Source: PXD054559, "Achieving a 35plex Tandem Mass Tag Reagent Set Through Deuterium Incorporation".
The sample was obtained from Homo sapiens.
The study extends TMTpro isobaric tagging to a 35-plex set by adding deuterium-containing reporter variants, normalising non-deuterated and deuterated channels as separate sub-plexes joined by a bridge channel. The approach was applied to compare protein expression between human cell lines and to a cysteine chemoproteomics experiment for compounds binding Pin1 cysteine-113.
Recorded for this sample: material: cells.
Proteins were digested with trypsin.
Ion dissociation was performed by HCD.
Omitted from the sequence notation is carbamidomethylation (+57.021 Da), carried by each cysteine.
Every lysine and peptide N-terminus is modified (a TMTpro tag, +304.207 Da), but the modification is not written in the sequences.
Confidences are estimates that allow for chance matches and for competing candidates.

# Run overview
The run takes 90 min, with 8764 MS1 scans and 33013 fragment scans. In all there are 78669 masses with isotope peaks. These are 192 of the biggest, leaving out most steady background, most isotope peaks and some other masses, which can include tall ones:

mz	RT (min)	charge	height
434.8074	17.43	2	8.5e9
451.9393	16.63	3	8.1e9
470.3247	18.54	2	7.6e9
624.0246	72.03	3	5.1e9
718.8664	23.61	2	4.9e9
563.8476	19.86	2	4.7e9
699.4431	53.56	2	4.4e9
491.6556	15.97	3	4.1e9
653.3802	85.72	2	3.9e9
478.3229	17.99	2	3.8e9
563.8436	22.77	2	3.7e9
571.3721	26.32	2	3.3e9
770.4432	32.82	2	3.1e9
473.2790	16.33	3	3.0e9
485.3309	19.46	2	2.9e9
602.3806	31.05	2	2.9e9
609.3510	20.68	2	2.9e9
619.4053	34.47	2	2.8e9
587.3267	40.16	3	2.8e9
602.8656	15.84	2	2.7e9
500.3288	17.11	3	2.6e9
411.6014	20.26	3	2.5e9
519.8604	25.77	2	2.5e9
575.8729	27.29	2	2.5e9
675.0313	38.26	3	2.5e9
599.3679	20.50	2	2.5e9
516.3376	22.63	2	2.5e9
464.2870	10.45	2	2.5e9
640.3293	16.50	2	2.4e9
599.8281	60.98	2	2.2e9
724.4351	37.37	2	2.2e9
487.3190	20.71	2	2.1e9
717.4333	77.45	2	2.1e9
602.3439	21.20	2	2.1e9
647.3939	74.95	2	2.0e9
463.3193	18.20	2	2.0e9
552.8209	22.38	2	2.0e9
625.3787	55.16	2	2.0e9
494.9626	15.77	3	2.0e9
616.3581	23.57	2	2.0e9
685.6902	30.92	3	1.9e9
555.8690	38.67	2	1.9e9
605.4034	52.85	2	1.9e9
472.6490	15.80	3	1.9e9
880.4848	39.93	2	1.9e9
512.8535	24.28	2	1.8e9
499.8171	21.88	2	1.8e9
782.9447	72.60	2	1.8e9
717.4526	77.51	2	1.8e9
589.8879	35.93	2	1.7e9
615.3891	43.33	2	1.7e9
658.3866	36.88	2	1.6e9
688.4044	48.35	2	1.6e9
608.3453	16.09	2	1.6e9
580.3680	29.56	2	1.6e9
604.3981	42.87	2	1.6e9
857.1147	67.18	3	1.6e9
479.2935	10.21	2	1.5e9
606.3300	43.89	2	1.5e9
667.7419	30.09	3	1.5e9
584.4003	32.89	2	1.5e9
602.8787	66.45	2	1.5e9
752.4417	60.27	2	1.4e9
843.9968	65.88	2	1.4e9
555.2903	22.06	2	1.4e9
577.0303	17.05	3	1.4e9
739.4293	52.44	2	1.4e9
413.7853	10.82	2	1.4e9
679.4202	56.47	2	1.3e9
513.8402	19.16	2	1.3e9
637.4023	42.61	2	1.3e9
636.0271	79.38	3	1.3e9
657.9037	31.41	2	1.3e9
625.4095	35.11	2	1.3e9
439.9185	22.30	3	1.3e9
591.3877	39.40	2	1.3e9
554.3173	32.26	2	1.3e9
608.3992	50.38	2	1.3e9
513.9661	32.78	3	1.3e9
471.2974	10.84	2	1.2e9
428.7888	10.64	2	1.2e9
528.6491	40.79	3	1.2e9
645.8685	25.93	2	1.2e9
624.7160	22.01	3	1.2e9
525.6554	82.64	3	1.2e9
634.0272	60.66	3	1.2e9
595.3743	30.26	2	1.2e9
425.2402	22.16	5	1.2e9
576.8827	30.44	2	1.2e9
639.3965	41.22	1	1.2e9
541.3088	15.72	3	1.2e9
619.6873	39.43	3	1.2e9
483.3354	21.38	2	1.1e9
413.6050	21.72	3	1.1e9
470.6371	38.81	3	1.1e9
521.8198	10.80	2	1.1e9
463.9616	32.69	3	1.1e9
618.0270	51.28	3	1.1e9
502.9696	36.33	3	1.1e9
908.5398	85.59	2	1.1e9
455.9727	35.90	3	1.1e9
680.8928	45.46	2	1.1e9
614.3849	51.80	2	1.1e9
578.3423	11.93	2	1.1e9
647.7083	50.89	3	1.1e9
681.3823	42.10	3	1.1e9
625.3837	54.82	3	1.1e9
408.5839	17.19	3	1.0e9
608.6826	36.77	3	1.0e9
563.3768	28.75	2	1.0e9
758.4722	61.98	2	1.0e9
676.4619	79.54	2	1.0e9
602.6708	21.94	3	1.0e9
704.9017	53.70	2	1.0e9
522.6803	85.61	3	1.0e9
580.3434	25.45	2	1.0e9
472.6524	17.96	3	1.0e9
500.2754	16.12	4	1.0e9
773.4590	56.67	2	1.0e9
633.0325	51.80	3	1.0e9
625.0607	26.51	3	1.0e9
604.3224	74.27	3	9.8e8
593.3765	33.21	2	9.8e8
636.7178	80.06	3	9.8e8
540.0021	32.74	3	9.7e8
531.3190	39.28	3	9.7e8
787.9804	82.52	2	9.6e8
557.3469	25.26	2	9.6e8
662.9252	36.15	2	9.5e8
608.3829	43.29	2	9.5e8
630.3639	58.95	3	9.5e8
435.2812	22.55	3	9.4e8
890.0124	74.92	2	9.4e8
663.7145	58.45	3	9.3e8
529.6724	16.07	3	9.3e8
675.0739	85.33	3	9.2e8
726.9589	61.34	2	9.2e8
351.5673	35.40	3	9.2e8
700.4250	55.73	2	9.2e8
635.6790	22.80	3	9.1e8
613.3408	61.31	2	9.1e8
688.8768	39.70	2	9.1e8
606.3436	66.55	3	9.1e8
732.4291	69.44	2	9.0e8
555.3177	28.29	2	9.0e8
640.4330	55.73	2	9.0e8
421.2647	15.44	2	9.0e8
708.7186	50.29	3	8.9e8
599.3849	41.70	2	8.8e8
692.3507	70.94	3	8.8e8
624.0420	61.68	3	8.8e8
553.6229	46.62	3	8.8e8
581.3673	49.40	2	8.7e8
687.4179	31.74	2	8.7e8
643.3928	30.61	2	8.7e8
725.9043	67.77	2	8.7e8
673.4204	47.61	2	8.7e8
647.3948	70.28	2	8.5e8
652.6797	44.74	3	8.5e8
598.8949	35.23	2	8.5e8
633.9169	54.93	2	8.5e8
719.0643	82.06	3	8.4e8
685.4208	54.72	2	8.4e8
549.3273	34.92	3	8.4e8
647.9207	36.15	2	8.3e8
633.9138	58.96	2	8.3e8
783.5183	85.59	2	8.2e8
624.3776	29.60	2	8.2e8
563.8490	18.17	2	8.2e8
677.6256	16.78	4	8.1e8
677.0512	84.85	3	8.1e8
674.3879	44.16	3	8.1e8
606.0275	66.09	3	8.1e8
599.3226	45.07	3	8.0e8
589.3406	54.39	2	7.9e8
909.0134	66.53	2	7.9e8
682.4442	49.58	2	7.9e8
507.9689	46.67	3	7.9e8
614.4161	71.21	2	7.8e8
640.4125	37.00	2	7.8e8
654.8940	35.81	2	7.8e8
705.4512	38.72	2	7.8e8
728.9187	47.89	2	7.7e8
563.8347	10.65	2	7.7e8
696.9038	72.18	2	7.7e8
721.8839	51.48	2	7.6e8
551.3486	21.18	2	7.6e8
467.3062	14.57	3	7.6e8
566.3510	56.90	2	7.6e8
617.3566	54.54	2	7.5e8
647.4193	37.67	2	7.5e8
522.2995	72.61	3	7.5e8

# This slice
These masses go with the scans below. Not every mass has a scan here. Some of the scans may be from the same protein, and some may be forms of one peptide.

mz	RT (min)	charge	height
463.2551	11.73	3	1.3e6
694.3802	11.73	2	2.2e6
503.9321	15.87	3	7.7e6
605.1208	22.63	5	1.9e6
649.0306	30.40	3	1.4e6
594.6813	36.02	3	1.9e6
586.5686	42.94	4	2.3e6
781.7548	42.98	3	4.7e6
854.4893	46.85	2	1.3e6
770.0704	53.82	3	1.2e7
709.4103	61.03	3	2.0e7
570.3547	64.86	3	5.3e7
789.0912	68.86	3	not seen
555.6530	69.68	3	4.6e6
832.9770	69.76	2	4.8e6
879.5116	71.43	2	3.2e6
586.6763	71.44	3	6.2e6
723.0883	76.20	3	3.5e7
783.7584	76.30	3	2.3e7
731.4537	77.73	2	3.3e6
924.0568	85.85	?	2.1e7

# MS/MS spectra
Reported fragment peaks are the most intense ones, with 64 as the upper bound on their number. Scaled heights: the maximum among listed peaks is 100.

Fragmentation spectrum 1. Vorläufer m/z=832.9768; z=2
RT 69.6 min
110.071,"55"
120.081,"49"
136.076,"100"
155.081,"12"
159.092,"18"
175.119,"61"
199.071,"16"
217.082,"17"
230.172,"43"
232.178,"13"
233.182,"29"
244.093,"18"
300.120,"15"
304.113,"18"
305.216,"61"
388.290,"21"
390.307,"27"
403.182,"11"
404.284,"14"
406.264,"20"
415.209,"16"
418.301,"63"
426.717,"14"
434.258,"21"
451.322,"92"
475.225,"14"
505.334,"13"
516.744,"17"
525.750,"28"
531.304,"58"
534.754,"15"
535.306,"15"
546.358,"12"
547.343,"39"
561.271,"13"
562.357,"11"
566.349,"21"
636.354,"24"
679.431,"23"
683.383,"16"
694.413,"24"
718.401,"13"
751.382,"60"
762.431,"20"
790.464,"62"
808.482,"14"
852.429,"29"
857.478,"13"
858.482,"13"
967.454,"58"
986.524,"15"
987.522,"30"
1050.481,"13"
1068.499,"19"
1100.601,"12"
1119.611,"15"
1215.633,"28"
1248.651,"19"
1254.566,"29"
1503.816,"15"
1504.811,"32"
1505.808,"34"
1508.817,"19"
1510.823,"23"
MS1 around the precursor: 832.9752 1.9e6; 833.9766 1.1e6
Sequences that fit:
1) IEFYELDK (high)
Explained peaks: 451.322 (y1), 566.349 (y2), 679.431 (y3), 808.482 (y4), 418.301 (b1), 547.343 (b2), 694.413 (b3), 857.478 (b4), 986.524 (b5), 790.464 (y4-H2O), 1100.601 (y6-H2O), 390.307 (a1), 120.081 (immonium F), 136.076 (immonium Y), 305.216 (intact tag), 858.482 (b4 M+1)

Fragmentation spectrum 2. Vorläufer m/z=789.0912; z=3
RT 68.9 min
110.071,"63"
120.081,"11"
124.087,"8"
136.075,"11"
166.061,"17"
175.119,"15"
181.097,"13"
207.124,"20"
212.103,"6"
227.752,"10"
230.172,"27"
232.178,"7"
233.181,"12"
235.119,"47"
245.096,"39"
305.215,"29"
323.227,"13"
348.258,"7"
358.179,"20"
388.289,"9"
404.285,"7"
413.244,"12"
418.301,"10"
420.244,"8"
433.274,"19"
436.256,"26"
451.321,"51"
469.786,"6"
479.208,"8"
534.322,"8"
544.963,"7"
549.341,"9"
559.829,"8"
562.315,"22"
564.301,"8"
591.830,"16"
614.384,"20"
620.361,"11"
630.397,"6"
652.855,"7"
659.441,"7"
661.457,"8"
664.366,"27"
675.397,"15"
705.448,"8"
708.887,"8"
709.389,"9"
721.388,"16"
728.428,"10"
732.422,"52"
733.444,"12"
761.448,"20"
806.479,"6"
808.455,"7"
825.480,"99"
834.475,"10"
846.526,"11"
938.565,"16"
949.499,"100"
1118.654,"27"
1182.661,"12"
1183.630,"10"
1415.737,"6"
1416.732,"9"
Sequences that fit:
1) MLDGLDPHPM(ox)LPNYK (high)
Explained peaks: 451.321 (y1), 614.384 (y2), 728.428 (y3), 825.480 (y4), 413.244 (y4^2), 938.565 (y5), 469.786 (y5^2), 1182.661 (y7), 591.830 (y7^2), 708.887 (y9^2), 436.256 (b1), 549.341 (b2), 664.366 (b3), 721.388 (b4), 834.475 (b5), 949.499 (b6), 808.455 (y4-NH3), 1118.654 (y7-CH4SO), 559.829 (y7-CH4SO^2), 806.479 (a5), 207.124 (int. PH-CO), 212.103 (int. PN), 235.119 (int. PH), 245.096 (int. PM(ox)), 358.179 (int. PM(ox)L), 479.208 (int. PHPM(ox)), 110.071 (immonium H), 136.075 (immonium Y), 305.215 (intact tag), 709.389 (y9^2 M+1)

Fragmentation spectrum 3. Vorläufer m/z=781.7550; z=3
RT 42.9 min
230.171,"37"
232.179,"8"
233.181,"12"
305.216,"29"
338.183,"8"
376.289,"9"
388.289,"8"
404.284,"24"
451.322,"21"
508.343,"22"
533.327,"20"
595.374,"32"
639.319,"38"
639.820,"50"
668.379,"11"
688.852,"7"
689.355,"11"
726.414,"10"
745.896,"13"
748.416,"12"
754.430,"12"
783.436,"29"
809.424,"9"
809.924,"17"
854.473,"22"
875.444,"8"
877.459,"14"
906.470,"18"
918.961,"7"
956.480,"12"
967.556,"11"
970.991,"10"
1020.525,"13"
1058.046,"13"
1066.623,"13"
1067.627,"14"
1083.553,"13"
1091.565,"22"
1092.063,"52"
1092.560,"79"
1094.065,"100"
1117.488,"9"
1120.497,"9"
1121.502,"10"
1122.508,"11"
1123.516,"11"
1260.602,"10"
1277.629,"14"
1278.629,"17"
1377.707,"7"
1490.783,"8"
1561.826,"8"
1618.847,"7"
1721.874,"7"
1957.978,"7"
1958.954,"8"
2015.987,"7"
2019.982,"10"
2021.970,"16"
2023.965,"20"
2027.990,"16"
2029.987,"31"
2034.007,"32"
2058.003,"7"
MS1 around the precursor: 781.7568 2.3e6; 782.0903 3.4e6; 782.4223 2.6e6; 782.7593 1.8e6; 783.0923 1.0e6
Sequences that fit:
1) VESQEREDVLAGMSGK (high)
Explained peaks: 451.322 (y1), 508.343 (y2), 595.374 (y3), 726.414 (y4), 783.436 (y5), 854.473 (y6), 967.556 (y7), 1066.623 (y8), 404.284 (b1), 533.327 (b2), 748.416 (b4), 877.459 (b5), 1277.629 (b8), 639.319 (b8^2), 688.852 (b9^2), 809.424 (b12^2), 1260.602 (b8-NH3), 376.289 (a1), 305.216 (intact tag), 639.820 (b8^2 M+1), 689.355 (b9^2 M+1), 1067.627 (y8 M+1), 1278.629 (b8 M+1)

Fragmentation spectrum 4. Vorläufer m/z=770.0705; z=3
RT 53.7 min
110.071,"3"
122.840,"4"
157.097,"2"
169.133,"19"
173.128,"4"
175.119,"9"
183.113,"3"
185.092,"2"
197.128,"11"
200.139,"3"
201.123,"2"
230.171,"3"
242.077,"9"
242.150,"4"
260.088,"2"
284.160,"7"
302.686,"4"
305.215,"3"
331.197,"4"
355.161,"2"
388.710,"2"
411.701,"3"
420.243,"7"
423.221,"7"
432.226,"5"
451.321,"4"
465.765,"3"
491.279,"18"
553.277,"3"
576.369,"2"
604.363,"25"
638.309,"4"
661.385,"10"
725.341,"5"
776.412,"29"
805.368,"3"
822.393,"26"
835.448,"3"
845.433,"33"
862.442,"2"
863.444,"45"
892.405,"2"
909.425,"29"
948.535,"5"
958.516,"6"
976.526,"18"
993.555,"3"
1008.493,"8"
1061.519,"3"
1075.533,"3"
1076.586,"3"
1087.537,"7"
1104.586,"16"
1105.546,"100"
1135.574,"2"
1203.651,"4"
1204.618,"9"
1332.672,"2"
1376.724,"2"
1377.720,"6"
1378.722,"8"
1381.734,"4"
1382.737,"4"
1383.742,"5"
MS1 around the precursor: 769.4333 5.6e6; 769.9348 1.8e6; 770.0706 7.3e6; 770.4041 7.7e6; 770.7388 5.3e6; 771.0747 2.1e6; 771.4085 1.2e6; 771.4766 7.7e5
Sequences that fit:
1) DALGDSLQVPVSPSSTTSSR (high)
Explained peaks: 175.119 (y1), 638.309 (y6), 725.341 (y7), 822.393 (y8), 411.701 (y8^2), 909.425 (y9), 1008.493 (y10), 1105.546 (y11), 553.277 (y11^2), 1204.618 (y12), 1332.672 (y13), 420.243 (b1), 491.279 (b2), 604.363 (b3), 661.385 (b4), 776.412 (b5), 863.444 (b6), 976.526 (b7), 1104.586 (b8), 1203.651 (b9), 805.368 (y8-NH3), 892.405 (y9-NH3), 1087.537 (y11-H2O), 845.433 (b6-H2O), 958.516 (b7-H2O), 1382.737 (b11-NH3), 576.369 (a3), 835.448 (a6), 948.535 (a7), 1076.586 (a8), 157.097 (int. SP-CO), 169.133 (int. VP-CO), 173.128 (int. SL-CO), 183.113 (int. SL-H2O), 185.092 (int. SP), 197.128 (int. VP), 201.123 (int. SL), 242.077 (int. GDS-H2O), 242.150 (int. LQ), 260.088 (int. GDS), 284.160 (int. PVS), 305.215 (intact tag), 1383.742 (b11-NH3 M+1)

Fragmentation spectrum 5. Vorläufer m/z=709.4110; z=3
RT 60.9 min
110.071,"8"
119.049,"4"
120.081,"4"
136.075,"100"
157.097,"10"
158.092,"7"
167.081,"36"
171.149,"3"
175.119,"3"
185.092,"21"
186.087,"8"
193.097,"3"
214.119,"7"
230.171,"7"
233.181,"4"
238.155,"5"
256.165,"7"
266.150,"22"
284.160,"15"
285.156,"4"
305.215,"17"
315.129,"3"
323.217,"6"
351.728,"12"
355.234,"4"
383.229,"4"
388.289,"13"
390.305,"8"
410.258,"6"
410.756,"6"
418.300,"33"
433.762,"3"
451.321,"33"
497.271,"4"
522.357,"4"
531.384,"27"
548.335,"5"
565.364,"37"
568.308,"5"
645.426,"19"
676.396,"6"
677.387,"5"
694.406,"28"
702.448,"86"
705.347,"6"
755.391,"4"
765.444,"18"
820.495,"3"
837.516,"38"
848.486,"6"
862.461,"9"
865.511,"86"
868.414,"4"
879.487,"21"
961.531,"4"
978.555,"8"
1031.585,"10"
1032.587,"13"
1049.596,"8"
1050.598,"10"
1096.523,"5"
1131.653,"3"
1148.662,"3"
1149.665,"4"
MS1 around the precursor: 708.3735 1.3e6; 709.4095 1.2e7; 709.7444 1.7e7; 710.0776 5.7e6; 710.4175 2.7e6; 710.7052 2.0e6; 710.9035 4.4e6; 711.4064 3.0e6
Sequences that fit:
1) LINGYPSVVNAENK (high)
Explained peaks: 451.321 (y1), 565.364 (y2), 694.406 (y3), 765.444 (y4), 383.229 (y4^2), 879.487 (y5), 978.555 (y6), 418.300 (b1), 531.384 (b2), 645.426 (b3), 702.448 (b4), 865.511 (b5), 1049.596 (b7), 1148.662 (b8), 548.335 (y2-NH3), 676.396 (y3-H2O), 862.461 (y5-NH3), 961.531 (y6-NH3), 848.486 (b5-NH3), 1031.585 (b7-H2O), 390.305 (a1), 837.516 (a5), 157.097 (int. PS-CO), 158.092 (int. NA-CO), 167.081 (int. PS-H2O), 185.092 (int. PS), 186.087 (int. NA), 214.119 (int. VN), 266.150 (int. PSV-H2O), 284.160 (int. PSV), 285.156 (int. ING), 315.129 (int. NAE), 497.271 (int. PSVVN), 568.308 (int. PSVVNA), 136.075 (immonium Y), 305.215 (intact tag), 1032.587 (b7-H2O M+1), 1050.598 (b7 M+1), 1149.665 (b8 M+1)

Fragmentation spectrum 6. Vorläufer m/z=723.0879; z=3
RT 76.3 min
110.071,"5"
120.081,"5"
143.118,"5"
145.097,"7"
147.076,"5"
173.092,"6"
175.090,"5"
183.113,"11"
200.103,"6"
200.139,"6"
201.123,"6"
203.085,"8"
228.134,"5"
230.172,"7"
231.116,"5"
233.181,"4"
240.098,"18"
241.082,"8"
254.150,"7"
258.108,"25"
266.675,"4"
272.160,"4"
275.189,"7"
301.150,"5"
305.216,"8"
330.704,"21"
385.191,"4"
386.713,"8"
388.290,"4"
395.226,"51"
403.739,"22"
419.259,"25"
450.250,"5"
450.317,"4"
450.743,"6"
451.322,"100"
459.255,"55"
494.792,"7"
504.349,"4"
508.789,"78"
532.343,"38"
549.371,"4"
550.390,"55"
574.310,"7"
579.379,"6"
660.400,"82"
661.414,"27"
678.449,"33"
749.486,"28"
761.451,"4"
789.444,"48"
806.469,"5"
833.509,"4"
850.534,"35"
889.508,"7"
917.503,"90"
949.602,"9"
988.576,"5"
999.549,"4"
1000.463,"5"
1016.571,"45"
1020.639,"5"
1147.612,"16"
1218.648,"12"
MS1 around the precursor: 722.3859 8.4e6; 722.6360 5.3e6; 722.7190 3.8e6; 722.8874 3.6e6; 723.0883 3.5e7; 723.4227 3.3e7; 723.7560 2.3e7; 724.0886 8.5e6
Sequences that fit:
1) NLQEQVMAVTAQVK (high)
Explained peaks: 451.322 (y1), 550.390 (y2), 678.449 (y3), 749.486 (y4), 850.534 (y5), 949.602 (y6), 1020.639 (y7), 419.259 (b1), 532.343 (b2), 660.400 (b3), 789.444 (b4), 917.503 (b5), 1016.571 (b6), 1147.612 (b7), 1218.648 (b8), 833.509 (y5-NH3), 999.549 (b6-NH3), 504.349 (a2), 761.451 (a4), 889.508 (a5), 988.576 (a6), 145.097 (int. TA-CO), 173.092 (int. TA), 175.090 (int. MA-CO), 183.113 (int. VT-H2O), 200.103 (int. AQ), 200.139 (int. QV-CO), 201.123 (int. VT), 203.085 (int. MA), 228.134 (int. QV), 231.116 (int. VM), 240.098 (int. QE-H2O), 254.150 (int. AVT-H2O), 258.108 (int. QE), 272.160 (int. AVT), 301.150 (int. TAQ), 305.216 (intact tag)

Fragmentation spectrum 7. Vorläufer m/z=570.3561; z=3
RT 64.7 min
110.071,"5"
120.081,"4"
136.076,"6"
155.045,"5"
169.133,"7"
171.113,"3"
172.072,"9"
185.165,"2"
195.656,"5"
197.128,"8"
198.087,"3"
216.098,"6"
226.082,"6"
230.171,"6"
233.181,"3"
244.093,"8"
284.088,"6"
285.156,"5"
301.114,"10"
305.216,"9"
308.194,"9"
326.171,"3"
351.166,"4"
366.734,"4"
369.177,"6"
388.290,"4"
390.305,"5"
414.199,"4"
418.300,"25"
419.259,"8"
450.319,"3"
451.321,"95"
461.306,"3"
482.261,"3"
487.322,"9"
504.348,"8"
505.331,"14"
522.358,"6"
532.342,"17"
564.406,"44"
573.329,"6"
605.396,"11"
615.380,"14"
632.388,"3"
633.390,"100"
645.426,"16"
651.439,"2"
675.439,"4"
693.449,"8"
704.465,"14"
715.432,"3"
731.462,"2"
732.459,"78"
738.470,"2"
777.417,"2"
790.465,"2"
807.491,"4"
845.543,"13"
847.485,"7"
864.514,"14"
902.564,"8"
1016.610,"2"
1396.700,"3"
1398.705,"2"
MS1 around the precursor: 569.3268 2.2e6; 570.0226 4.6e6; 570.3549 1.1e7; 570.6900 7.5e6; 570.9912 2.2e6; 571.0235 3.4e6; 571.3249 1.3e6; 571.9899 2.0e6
Sequences that fit:
1) ISQVLGNEIK (high)
Explained peaks: 451.321 (y1), 564.406 (y2), 693.449 (y3), 807.491 (y4), 864.514 (y5), 418.300 (b1), 505.331 (b2), 633.390 (b3), 732.459 (b4), 845.543 (b5), 902.564 (b6), 1016.610 (b7), 675.439 (y3-H2O), 790.465 (y4-NH3), 847.485 (y5-NH3), 487.322 (b2-H2O), 615.380 (b3-H2O), 715.432 (b4-NH3), 390.305 (a1), 605.396 (a3), 704.465 (a4), 171.113 (int. LG), 172.072 (int. GN), 198.087 (int. SQ-H2O), 216.098 (int. SQ), 226.082 (int. NE-H2O), 244.093 (int. NE), 285.156 (int. LGN), 301.114 (int. GNE), 414.199 (int. LGNE), 305.216 (intact tag)

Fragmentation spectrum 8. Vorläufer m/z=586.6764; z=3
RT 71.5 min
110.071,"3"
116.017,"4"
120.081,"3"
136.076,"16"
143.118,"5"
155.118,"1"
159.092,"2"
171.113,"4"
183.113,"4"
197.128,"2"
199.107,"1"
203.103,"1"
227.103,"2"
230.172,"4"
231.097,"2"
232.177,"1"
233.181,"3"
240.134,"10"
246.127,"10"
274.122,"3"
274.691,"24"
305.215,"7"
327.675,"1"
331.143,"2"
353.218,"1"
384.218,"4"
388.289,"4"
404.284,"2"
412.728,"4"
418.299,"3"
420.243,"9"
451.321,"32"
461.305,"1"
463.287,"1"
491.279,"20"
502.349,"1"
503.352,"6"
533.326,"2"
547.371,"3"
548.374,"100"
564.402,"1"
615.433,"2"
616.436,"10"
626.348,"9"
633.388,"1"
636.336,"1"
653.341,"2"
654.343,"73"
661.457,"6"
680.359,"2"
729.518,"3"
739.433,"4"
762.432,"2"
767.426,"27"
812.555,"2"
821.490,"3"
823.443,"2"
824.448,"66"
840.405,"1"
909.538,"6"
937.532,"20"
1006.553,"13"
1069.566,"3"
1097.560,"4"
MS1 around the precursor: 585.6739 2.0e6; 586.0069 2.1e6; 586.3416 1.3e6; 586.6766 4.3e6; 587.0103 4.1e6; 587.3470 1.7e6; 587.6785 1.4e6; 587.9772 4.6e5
Sequences that fit:
1) DAYIGLCLPK (high)
Explained peaks: 451.321 (y1), 548.374 (y2), 274.691 (y2^2), 661.457 (y3), 821.490 (y4), 420.243 (b1), 491.279 (b2), 654.343 (b3), 767.426 (b4), 824.448 (b5), 937.532 (b6), 1097.560 (b7), 636.336 (b3-H2O), 463.287 (a2), 626.348 (a3), 739.433 (a4), 909.538 (a6), 1069.566 (a7), 143.118 (int. IG-CO), 171.113 (int. IG), 246.127 (int. LC-CO), 274.122 (int. LC), 331.143 (int. GLC), 136.076 (immonium Y), 305.215 (intact tag)

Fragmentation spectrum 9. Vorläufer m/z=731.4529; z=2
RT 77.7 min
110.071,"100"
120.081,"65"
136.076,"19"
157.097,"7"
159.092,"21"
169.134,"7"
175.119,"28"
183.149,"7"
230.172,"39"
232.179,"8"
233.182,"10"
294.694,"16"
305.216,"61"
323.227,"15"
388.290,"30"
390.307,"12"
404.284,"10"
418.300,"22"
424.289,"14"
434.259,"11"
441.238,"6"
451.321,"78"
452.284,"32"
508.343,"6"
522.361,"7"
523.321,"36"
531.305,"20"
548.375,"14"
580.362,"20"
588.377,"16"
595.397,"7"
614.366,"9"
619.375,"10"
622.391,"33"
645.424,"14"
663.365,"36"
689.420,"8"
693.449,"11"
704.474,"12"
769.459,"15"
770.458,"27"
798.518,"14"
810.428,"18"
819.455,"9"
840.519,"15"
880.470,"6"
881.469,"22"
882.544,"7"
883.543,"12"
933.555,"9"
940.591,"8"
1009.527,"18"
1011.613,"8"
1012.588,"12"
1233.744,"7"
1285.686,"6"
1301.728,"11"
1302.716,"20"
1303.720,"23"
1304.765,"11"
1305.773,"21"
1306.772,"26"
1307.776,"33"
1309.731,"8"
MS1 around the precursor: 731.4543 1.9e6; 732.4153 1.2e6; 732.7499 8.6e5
Sequences that fit:
1) FAVFIEK (high)
Explained peaks: 451.321 (y1), 580.362 (y2), 693.449 (y3), 840.519 (y4), 452.284 (b1), 523.321 (b2), 622.391 (b3), 769.459 (b4), 882.544 (b5), 424.289 (a1), 120.081 (immonium F), 305.216 (intact tag)

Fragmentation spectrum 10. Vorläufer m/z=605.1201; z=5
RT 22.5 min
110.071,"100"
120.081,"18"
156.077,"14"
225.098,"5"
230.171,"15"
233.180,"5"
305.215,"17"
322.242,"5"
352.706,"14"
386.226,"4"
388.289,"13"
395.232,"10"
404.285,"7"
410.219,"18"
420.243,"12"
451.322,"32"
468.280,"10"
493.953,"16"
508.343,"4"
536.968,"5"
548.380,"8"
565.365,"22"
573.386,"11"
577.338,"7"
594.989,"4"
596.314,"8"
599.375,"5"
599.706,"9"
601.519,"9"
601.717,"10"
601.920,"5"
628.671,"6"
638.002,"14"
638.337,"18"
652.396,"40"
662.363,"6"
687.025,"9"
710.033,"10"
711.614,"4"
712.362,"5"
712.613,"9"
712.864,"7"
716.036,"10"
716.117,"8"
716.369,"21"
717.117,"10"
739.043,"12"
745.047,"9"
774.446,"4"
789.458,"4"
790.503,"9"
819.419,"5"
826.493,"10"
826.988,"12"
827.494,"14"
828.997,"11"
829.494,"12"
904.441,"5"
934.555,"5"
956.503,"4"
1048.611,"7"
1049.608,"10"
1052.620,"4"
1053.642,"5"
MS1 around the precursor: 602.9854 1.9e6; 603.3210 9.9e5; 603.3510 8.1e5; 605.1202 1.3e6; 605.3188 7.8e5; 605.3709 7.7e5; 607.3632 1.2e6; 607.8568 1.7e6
Sequences that fit:
1) RQDDIKDESSEFSSHSNK (high)
Explained peaks: 451.322 (y1), 565.365 (y2), 652.396 (y3), 789.458 (y4), 395.232 (y4^2), 352.706 (b3^2), 410.219 (b4^2), 493.953 (b7^3), 536.968 (b8^3), 594.989 (b10^3), 956.503 (b11^2), 638.002 (b11^3), 687.025 (b12^3), 716.036 (b13^3), 745.047 (b14^3), 386.226 (y4-H2O^2), 601.519 (precursor-H2O^5), 601.717 (precursor-NH3^5), 225.098 (int. SH), 110.071 (immonium H), 120.081 (immonium F), 305.215 (intact tag), 601.920 (precursor-NH3^5 M+1), 638.337 (b11^3 M+1), 716.369 (b13^3 M+1)

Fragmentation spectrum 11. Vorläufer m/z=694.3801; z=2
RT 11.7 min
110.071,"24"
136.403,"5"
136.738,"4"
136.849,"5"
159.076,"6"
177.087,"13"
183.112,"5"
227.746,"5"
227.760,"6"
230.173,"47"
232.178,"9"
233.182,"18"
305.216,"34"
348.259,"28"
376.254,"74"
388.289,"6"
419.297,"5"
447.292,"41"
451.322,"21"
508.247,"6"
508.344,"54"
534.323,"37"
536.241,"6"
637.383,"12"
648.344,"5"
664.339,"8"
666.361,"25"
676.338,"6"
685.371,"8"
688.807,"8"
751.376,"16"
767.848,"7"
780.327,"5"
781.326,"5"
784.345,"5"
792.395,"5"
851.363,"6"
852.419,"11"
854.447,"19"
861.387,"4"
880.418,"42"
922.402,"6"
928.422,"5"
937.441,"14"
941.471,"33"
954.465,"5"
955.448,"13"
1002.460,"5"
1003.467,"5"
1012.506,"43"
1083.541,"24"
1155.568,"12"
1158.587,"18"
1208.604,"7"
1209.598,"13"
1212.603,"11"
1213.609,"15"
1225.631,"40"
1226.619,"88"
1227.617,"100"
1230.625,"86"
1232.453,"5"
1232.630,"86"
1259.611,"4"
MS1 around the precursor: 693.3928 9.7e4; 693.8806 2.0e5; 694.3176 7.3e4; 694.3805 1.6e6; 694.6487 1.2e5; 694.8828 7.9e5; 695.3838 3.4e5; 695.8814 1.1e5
Sequences that fit:
1) AASCGEGK (high)
Explained peaks: 451.322 (y1), 508.344 (y2), 637.383 (y3), 854.447 (y5), 941.471 (y6), 1012.506 (y7), 376.254 (b1), 447.292 (b2), 534.323 (b3), 751.376 (b5), 880.418 (b6), 937.441 (b7), 676.338 (b4-H2O), 348.259 (a1), 419.297 (a2), 852.419 (a6), 685.371 (precursor-H2O^2), 305.216 (intact tag)

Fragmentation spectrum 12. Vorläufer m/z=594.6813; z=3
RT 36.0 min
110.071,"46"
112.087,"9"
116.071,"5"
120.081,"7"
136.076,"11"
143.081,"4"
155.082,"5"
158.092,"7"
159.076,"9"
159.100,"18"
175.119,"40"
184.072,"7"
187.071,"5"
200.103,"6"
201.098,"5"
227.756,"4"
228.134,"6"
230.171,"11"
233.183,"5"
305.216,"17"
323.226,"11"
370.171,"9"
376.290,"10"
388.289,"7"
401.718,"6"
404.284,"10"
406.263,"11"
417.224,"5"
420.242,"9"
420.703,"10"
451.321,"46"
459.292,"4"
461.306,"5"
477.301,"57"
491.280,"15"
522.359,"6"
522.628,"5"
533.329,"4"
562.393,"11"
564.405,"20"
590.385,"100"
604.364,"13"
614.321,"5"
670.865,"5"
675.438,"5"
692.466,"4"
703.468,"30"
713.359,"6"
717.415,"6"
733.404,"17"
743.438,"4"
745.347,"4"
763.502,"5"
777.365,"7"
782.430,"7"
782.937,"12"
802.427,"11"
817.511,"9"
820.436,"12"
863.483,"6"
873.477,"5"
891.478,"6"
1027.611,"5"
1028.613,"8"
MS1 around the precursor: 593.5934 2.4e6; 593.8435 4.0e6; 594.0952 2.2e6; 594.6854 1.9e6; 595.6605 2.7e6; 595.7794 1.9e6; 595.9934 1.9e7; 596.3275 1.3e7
Sequences that fit:
1) GELESAQAQIK (high)
Explained peaks: 451.321 (y1), 564.405 (y2), 692.466 (y3), 763.502 (y4), 491.280 (b2), 604.364 (b3), 733.404 (b4), 820.436 (b5), 891.478 (b6), 675.438 (y3-NH3), 802.427 (b5-H2O), 863.483 (a6), 305.216 (intact tag)

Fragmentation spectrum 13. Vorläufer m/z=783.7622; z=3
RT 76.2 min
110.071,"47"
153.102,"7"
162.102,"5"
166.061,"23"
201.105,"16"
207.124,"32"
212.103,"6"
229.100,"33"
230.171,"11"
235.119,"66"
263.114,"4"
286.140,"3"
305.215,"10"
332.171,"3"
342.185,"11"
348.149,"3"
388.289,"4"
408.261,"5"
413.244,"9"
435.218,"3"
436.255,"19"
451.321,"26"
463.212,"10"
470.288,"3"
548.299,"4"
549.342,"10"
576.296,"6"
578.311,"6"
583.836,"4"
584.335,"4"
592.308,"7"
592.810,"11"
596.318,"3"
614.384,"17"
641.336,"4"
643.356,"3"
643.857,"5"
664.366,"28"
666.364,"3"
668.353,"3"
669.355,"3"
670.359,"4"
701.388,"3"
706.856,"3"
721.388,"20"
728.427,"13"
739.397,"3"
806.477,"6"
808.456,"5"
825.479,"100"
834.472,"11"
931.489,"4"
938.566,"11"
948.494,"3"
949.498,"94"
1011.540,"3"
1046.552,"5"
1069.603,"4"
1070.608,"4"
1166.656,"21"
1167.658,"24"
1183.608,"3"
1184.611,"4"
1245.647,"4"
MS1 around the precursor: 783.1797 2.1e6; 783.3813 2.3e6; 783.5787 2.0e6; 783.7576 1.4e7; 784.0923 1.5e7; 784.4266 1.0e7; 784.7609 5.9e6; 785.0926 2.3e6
Against scan 2, the neutral mass is about 15.99 Da lighter. Shared peaks include scan 2's b5, b6, y1, y2, y3, y4, y4^2 and y5. Shifted by that mass, divided by the ion's charge: scan 2's y7 to 1166.656, y7^2 to 583.836.
Sequences that fit:
1) MLDGLDPHPMLPNYK (high)
Explained peaks: 451.321 (y1), 614.384 (y2), 728.427 (y3), 825.479 (y4), 413.244 (y4^2), 938.566 (y5), 1069.603 (y6), 1166.656 (y7), 583.836 (y7^2), 436.255 (b1), 549.342 (b2), 664.366 (b3), 721.388 (b4), 834.472 (b5), 949.498 (b6), 1046.552 (b7), 1183.608 (b8), 592.308 (b8^2), 808.456 (y4-NH3), 931.489 (b6-H2O), 408.261 (a1), 806.477 (a5), 201.105 (int. PM-CO), 207.124 (int. PH-CO), 212.103 (int. PN), 229.100 (int. PM), 235.119 (int. PH), 286.140 (int. LDG), 332.171 (int. PHP), 342.185 (int. PML), 463.212 (int. PHPM), 576.296 (int. PHPML), 110.071 (immonium H), 305.215 (intact tag), 584.335 (y7^2 M+1), 592.810 (b8^2 M+1), 1070.608 (y6 M+1), 1167.658 (y7 M+1), 1184.611 (b8 M+1)

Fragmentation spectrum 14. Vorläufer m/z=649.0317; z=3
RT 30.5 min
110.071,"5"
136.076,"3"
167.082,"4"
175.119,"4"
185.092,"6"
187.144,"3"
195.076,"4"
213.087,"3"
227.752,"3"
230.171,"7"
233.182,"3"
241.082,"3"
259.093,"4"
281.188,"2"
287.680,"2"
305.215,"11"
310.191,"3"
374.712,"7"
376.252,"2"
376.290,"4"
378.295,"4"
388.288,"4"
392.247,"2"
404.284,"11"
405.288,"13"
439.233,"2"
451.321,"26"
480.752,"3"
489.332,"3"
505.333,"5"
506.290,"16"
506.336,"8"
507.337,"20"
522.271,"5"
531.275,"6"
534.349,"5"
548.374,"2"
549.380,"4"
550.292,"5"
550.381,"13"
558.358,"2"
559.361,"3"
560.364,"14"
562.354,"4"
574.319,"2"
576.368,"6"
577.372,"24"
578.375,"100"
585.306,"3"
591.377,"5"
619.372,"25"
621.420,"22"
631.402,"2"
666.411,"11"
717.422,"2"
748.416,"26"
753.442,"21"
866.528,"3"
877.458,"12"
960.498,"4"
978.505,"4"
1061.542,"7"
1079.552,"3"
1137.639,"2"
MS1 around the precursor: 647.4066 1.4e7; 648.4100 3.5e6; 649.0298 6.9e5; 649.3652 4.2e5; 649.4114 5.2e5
Sequences that fit:
1) SNIEETTISSQK (high)
Explained peaks: 451.321 (y1), 666.411 (y3), 753.442 (y4), 866.528 (y5), 392.247 (b1), 506.290 (b2), 619.372 (b3), 748.416 (b4), 877.458 (b5), 978.505 (b6), 1079.552 (b7), 562.354 (y2-NH3), 960.498 (b6-H2O), 1061.542 (b7-H2O), 591.377 (a3), 305.215 (intact tag)

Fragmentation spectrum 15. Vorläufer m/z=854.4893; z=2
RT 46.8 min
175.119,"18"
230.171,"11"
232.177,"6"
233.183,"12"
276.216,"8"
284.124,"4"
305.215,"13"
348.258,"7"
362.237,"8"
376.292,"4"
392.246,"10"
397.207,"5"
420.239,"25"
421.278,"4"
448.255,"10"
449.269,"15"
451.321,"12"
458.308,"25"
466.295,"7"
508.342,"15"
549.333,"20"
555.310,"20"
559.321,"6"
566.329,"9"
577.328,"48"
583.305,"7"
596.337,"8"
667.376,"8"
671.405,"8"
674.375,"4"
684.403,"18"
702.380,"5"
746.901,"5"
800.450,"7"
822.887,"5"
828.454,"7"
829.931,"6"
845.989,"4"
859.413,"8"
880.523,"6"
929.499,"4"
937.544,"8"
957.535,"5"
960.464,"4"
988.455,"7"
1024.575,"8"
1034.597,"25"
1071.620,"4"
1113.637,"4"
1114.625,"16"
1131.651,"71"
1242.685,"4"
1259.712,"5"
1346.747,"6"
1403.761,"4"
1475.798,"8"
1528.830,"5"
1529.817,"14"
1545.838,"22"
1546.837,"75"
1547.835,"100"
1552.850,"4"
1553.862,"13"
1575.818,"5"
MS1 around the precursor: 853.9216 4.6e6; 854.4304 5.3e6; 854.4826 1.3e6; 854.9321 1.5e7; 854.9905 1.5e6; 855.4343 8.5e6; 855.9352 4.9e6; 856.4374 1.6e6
Sequences that fit:
1) GSQPPGPVPEGLIR (high)
Explained peaks: 175.119 (y1), 458.308 (y4), 684.403 (y6), 392.246 (y7^2), 880.523 (y8), 937.544 (y9), 1034.597 (y10), 1131.651 (y11), 566.329 (y11^2), 1259.712 (y12), 1346.747 (y13), 362.237 (b1), 449.269 (b2), 577.328 (b3), 674.375 (b4), 828.454 (b6), 1024.575 (b8), 667.376 (y6-NH3), 1113.637 (y11-H2O), 1114.625 (y11-NH3), 1242.685 (y12-NH3), 559.321 (b3-H2O), 1403.761 (b12-NH3), 421.278 (a2), 549.333 (a3), 845.989 (precursor-NH3^2), 284.124 (int. PEG), 397.207 (int. PEGL), 448.255 (int. PPGPV), 305.215 (intact tag)

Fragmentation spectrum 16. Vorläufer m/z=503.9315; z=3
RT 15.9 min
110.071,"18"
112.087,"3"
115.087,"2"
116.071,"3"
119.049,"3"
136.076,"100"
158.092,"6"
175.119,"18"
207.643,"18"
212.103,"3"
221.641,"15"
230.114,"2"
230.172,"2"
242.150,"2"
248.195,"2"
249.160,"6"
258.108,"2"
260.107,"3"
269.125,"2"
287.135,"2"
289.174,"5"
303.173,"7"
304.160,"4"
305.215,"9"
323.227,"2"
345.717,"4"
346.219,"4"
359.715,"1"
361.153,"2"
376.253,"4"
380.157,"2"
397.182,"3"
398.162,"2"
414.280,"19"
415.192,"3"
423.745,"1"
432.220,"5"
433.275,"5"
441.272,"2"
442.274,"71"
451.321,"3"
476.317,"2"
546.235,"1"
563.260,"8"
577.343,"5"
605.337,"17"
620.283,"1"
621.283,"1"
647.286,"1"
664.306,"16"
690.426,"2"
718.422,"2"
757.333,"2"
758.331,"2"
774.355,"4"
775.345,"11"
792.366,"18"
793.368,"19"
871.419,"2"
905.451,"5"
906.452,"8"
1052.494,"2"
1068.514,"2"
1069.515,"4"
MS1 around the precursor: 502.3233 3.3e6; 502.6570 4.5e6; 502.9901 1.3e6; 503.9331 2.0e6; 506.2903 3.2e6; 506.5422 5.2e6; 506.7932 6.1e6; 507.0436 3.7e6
Sequences that fit:
1) HYIQTMQER (high)
Explained peaks: 175.119 (y1), 304.160 (y2), 432.220 (y3), 563.260 (y4), 664.306 (y5), 792.366 (y6), 905.451 (y7), 1068.514 (y8), 442.274 (b1), 221.641 (b1^2), 605.337 (b2), 303.173 (b2^2), 718.422 (b3), 359.715 (b3^2), 423.745 (b4^2), 158.092 (y1-NH3), 287.135 (y2-NH3), 415.192 (y3-NH3), 546.235 (y4-NH3), 647.286 (y5-NH3), 774.355 (y6-H2O), 775.345 (y6-NH3), 414.280 (a1), 577.343 (a2), 690.426 (a3), 212.103 (int. QT-H2O), 230.114 (int. QT), 242.150 (int. IQ), 258.108 (int. QE), 260.107 (int. MQ), 361.153 (int. QTM), 110.071 (immonium H), 112.087 (immonium R-NH3), 136.076 (immonium Y), 305.215 (intact tag), 793.368 (y6 M+1)

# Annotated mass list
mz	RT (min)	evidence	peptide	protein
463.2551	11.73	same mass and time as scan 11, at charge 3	AASCGEGK	CIAPIN1
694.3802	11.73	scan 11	AASCGEGK	CIAPIN1
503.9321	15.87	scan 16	HYIQTMQER	ARHGEF12
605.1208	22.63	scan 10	RQDDIKDESSEFSSHSNK	PAXBP1
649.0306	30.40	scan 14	SNIEETTISSQK	INA
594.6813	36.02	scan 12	GELESAQAQIK	CEP135
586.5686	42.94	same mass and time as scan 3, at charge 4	VESQEREDVLAGMSGK	TOP2B
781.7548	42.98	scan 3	VESQEREDVLAGMSGK	TOP2B
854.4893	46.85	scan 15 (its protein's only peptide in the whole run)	GSQPPGPVPEGLIR	GSTO2 (rests on one peptide)
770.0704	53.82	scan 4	DALGDSLQVPVSPSSTTSSR	PALM2AKAP2
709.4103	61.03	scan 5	LINGYPSVVNAENK	PAXBP1
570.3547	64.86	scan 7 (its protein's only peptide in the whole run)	ISQVLGNEIK	TP53I11 (rests on one peptide)
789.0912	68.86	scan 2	MLDGLDPHPM(ox)LPNYK	TOP2B
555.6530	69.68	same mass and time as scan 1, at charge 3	IEFYELDK	PMM2
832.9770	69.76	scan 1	IEFYELDK	PMM2
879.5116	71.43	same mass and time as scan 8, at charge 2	DAYIGLCLPK	PAXBP1
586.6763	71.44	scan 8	DAYIGLCLPK	PAXBP1
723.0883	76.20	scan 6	NLQEQVMAVTAQVK	NGDN
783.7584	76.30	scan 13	MLDGLDPHPMLPNYK	TOP2B
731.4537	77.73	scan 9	FAVFIEK	INA
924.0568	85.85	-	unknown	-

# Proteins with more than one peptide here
- Scans 2, 3 and 13: 2 peptides of DNA topoisomerase 2-beta (TOP2B, Q02880). These scans cover residues 900-914 and 1199-1214 of its 1626 residues.
- Scans 5, 8 and 10: 3 peptides of PAX3- and PAX7-binding protein 1 (PAXBP1, Q9Y5B6). These scans cover residues 487-504, 615-624 and 714-727 of its 917 residues.
- Scans 9 and 14: 2 peptides of Alpha-internexin (INA, Q16352). These scans cover residues 105-111 and 487-498 of its 499 residues.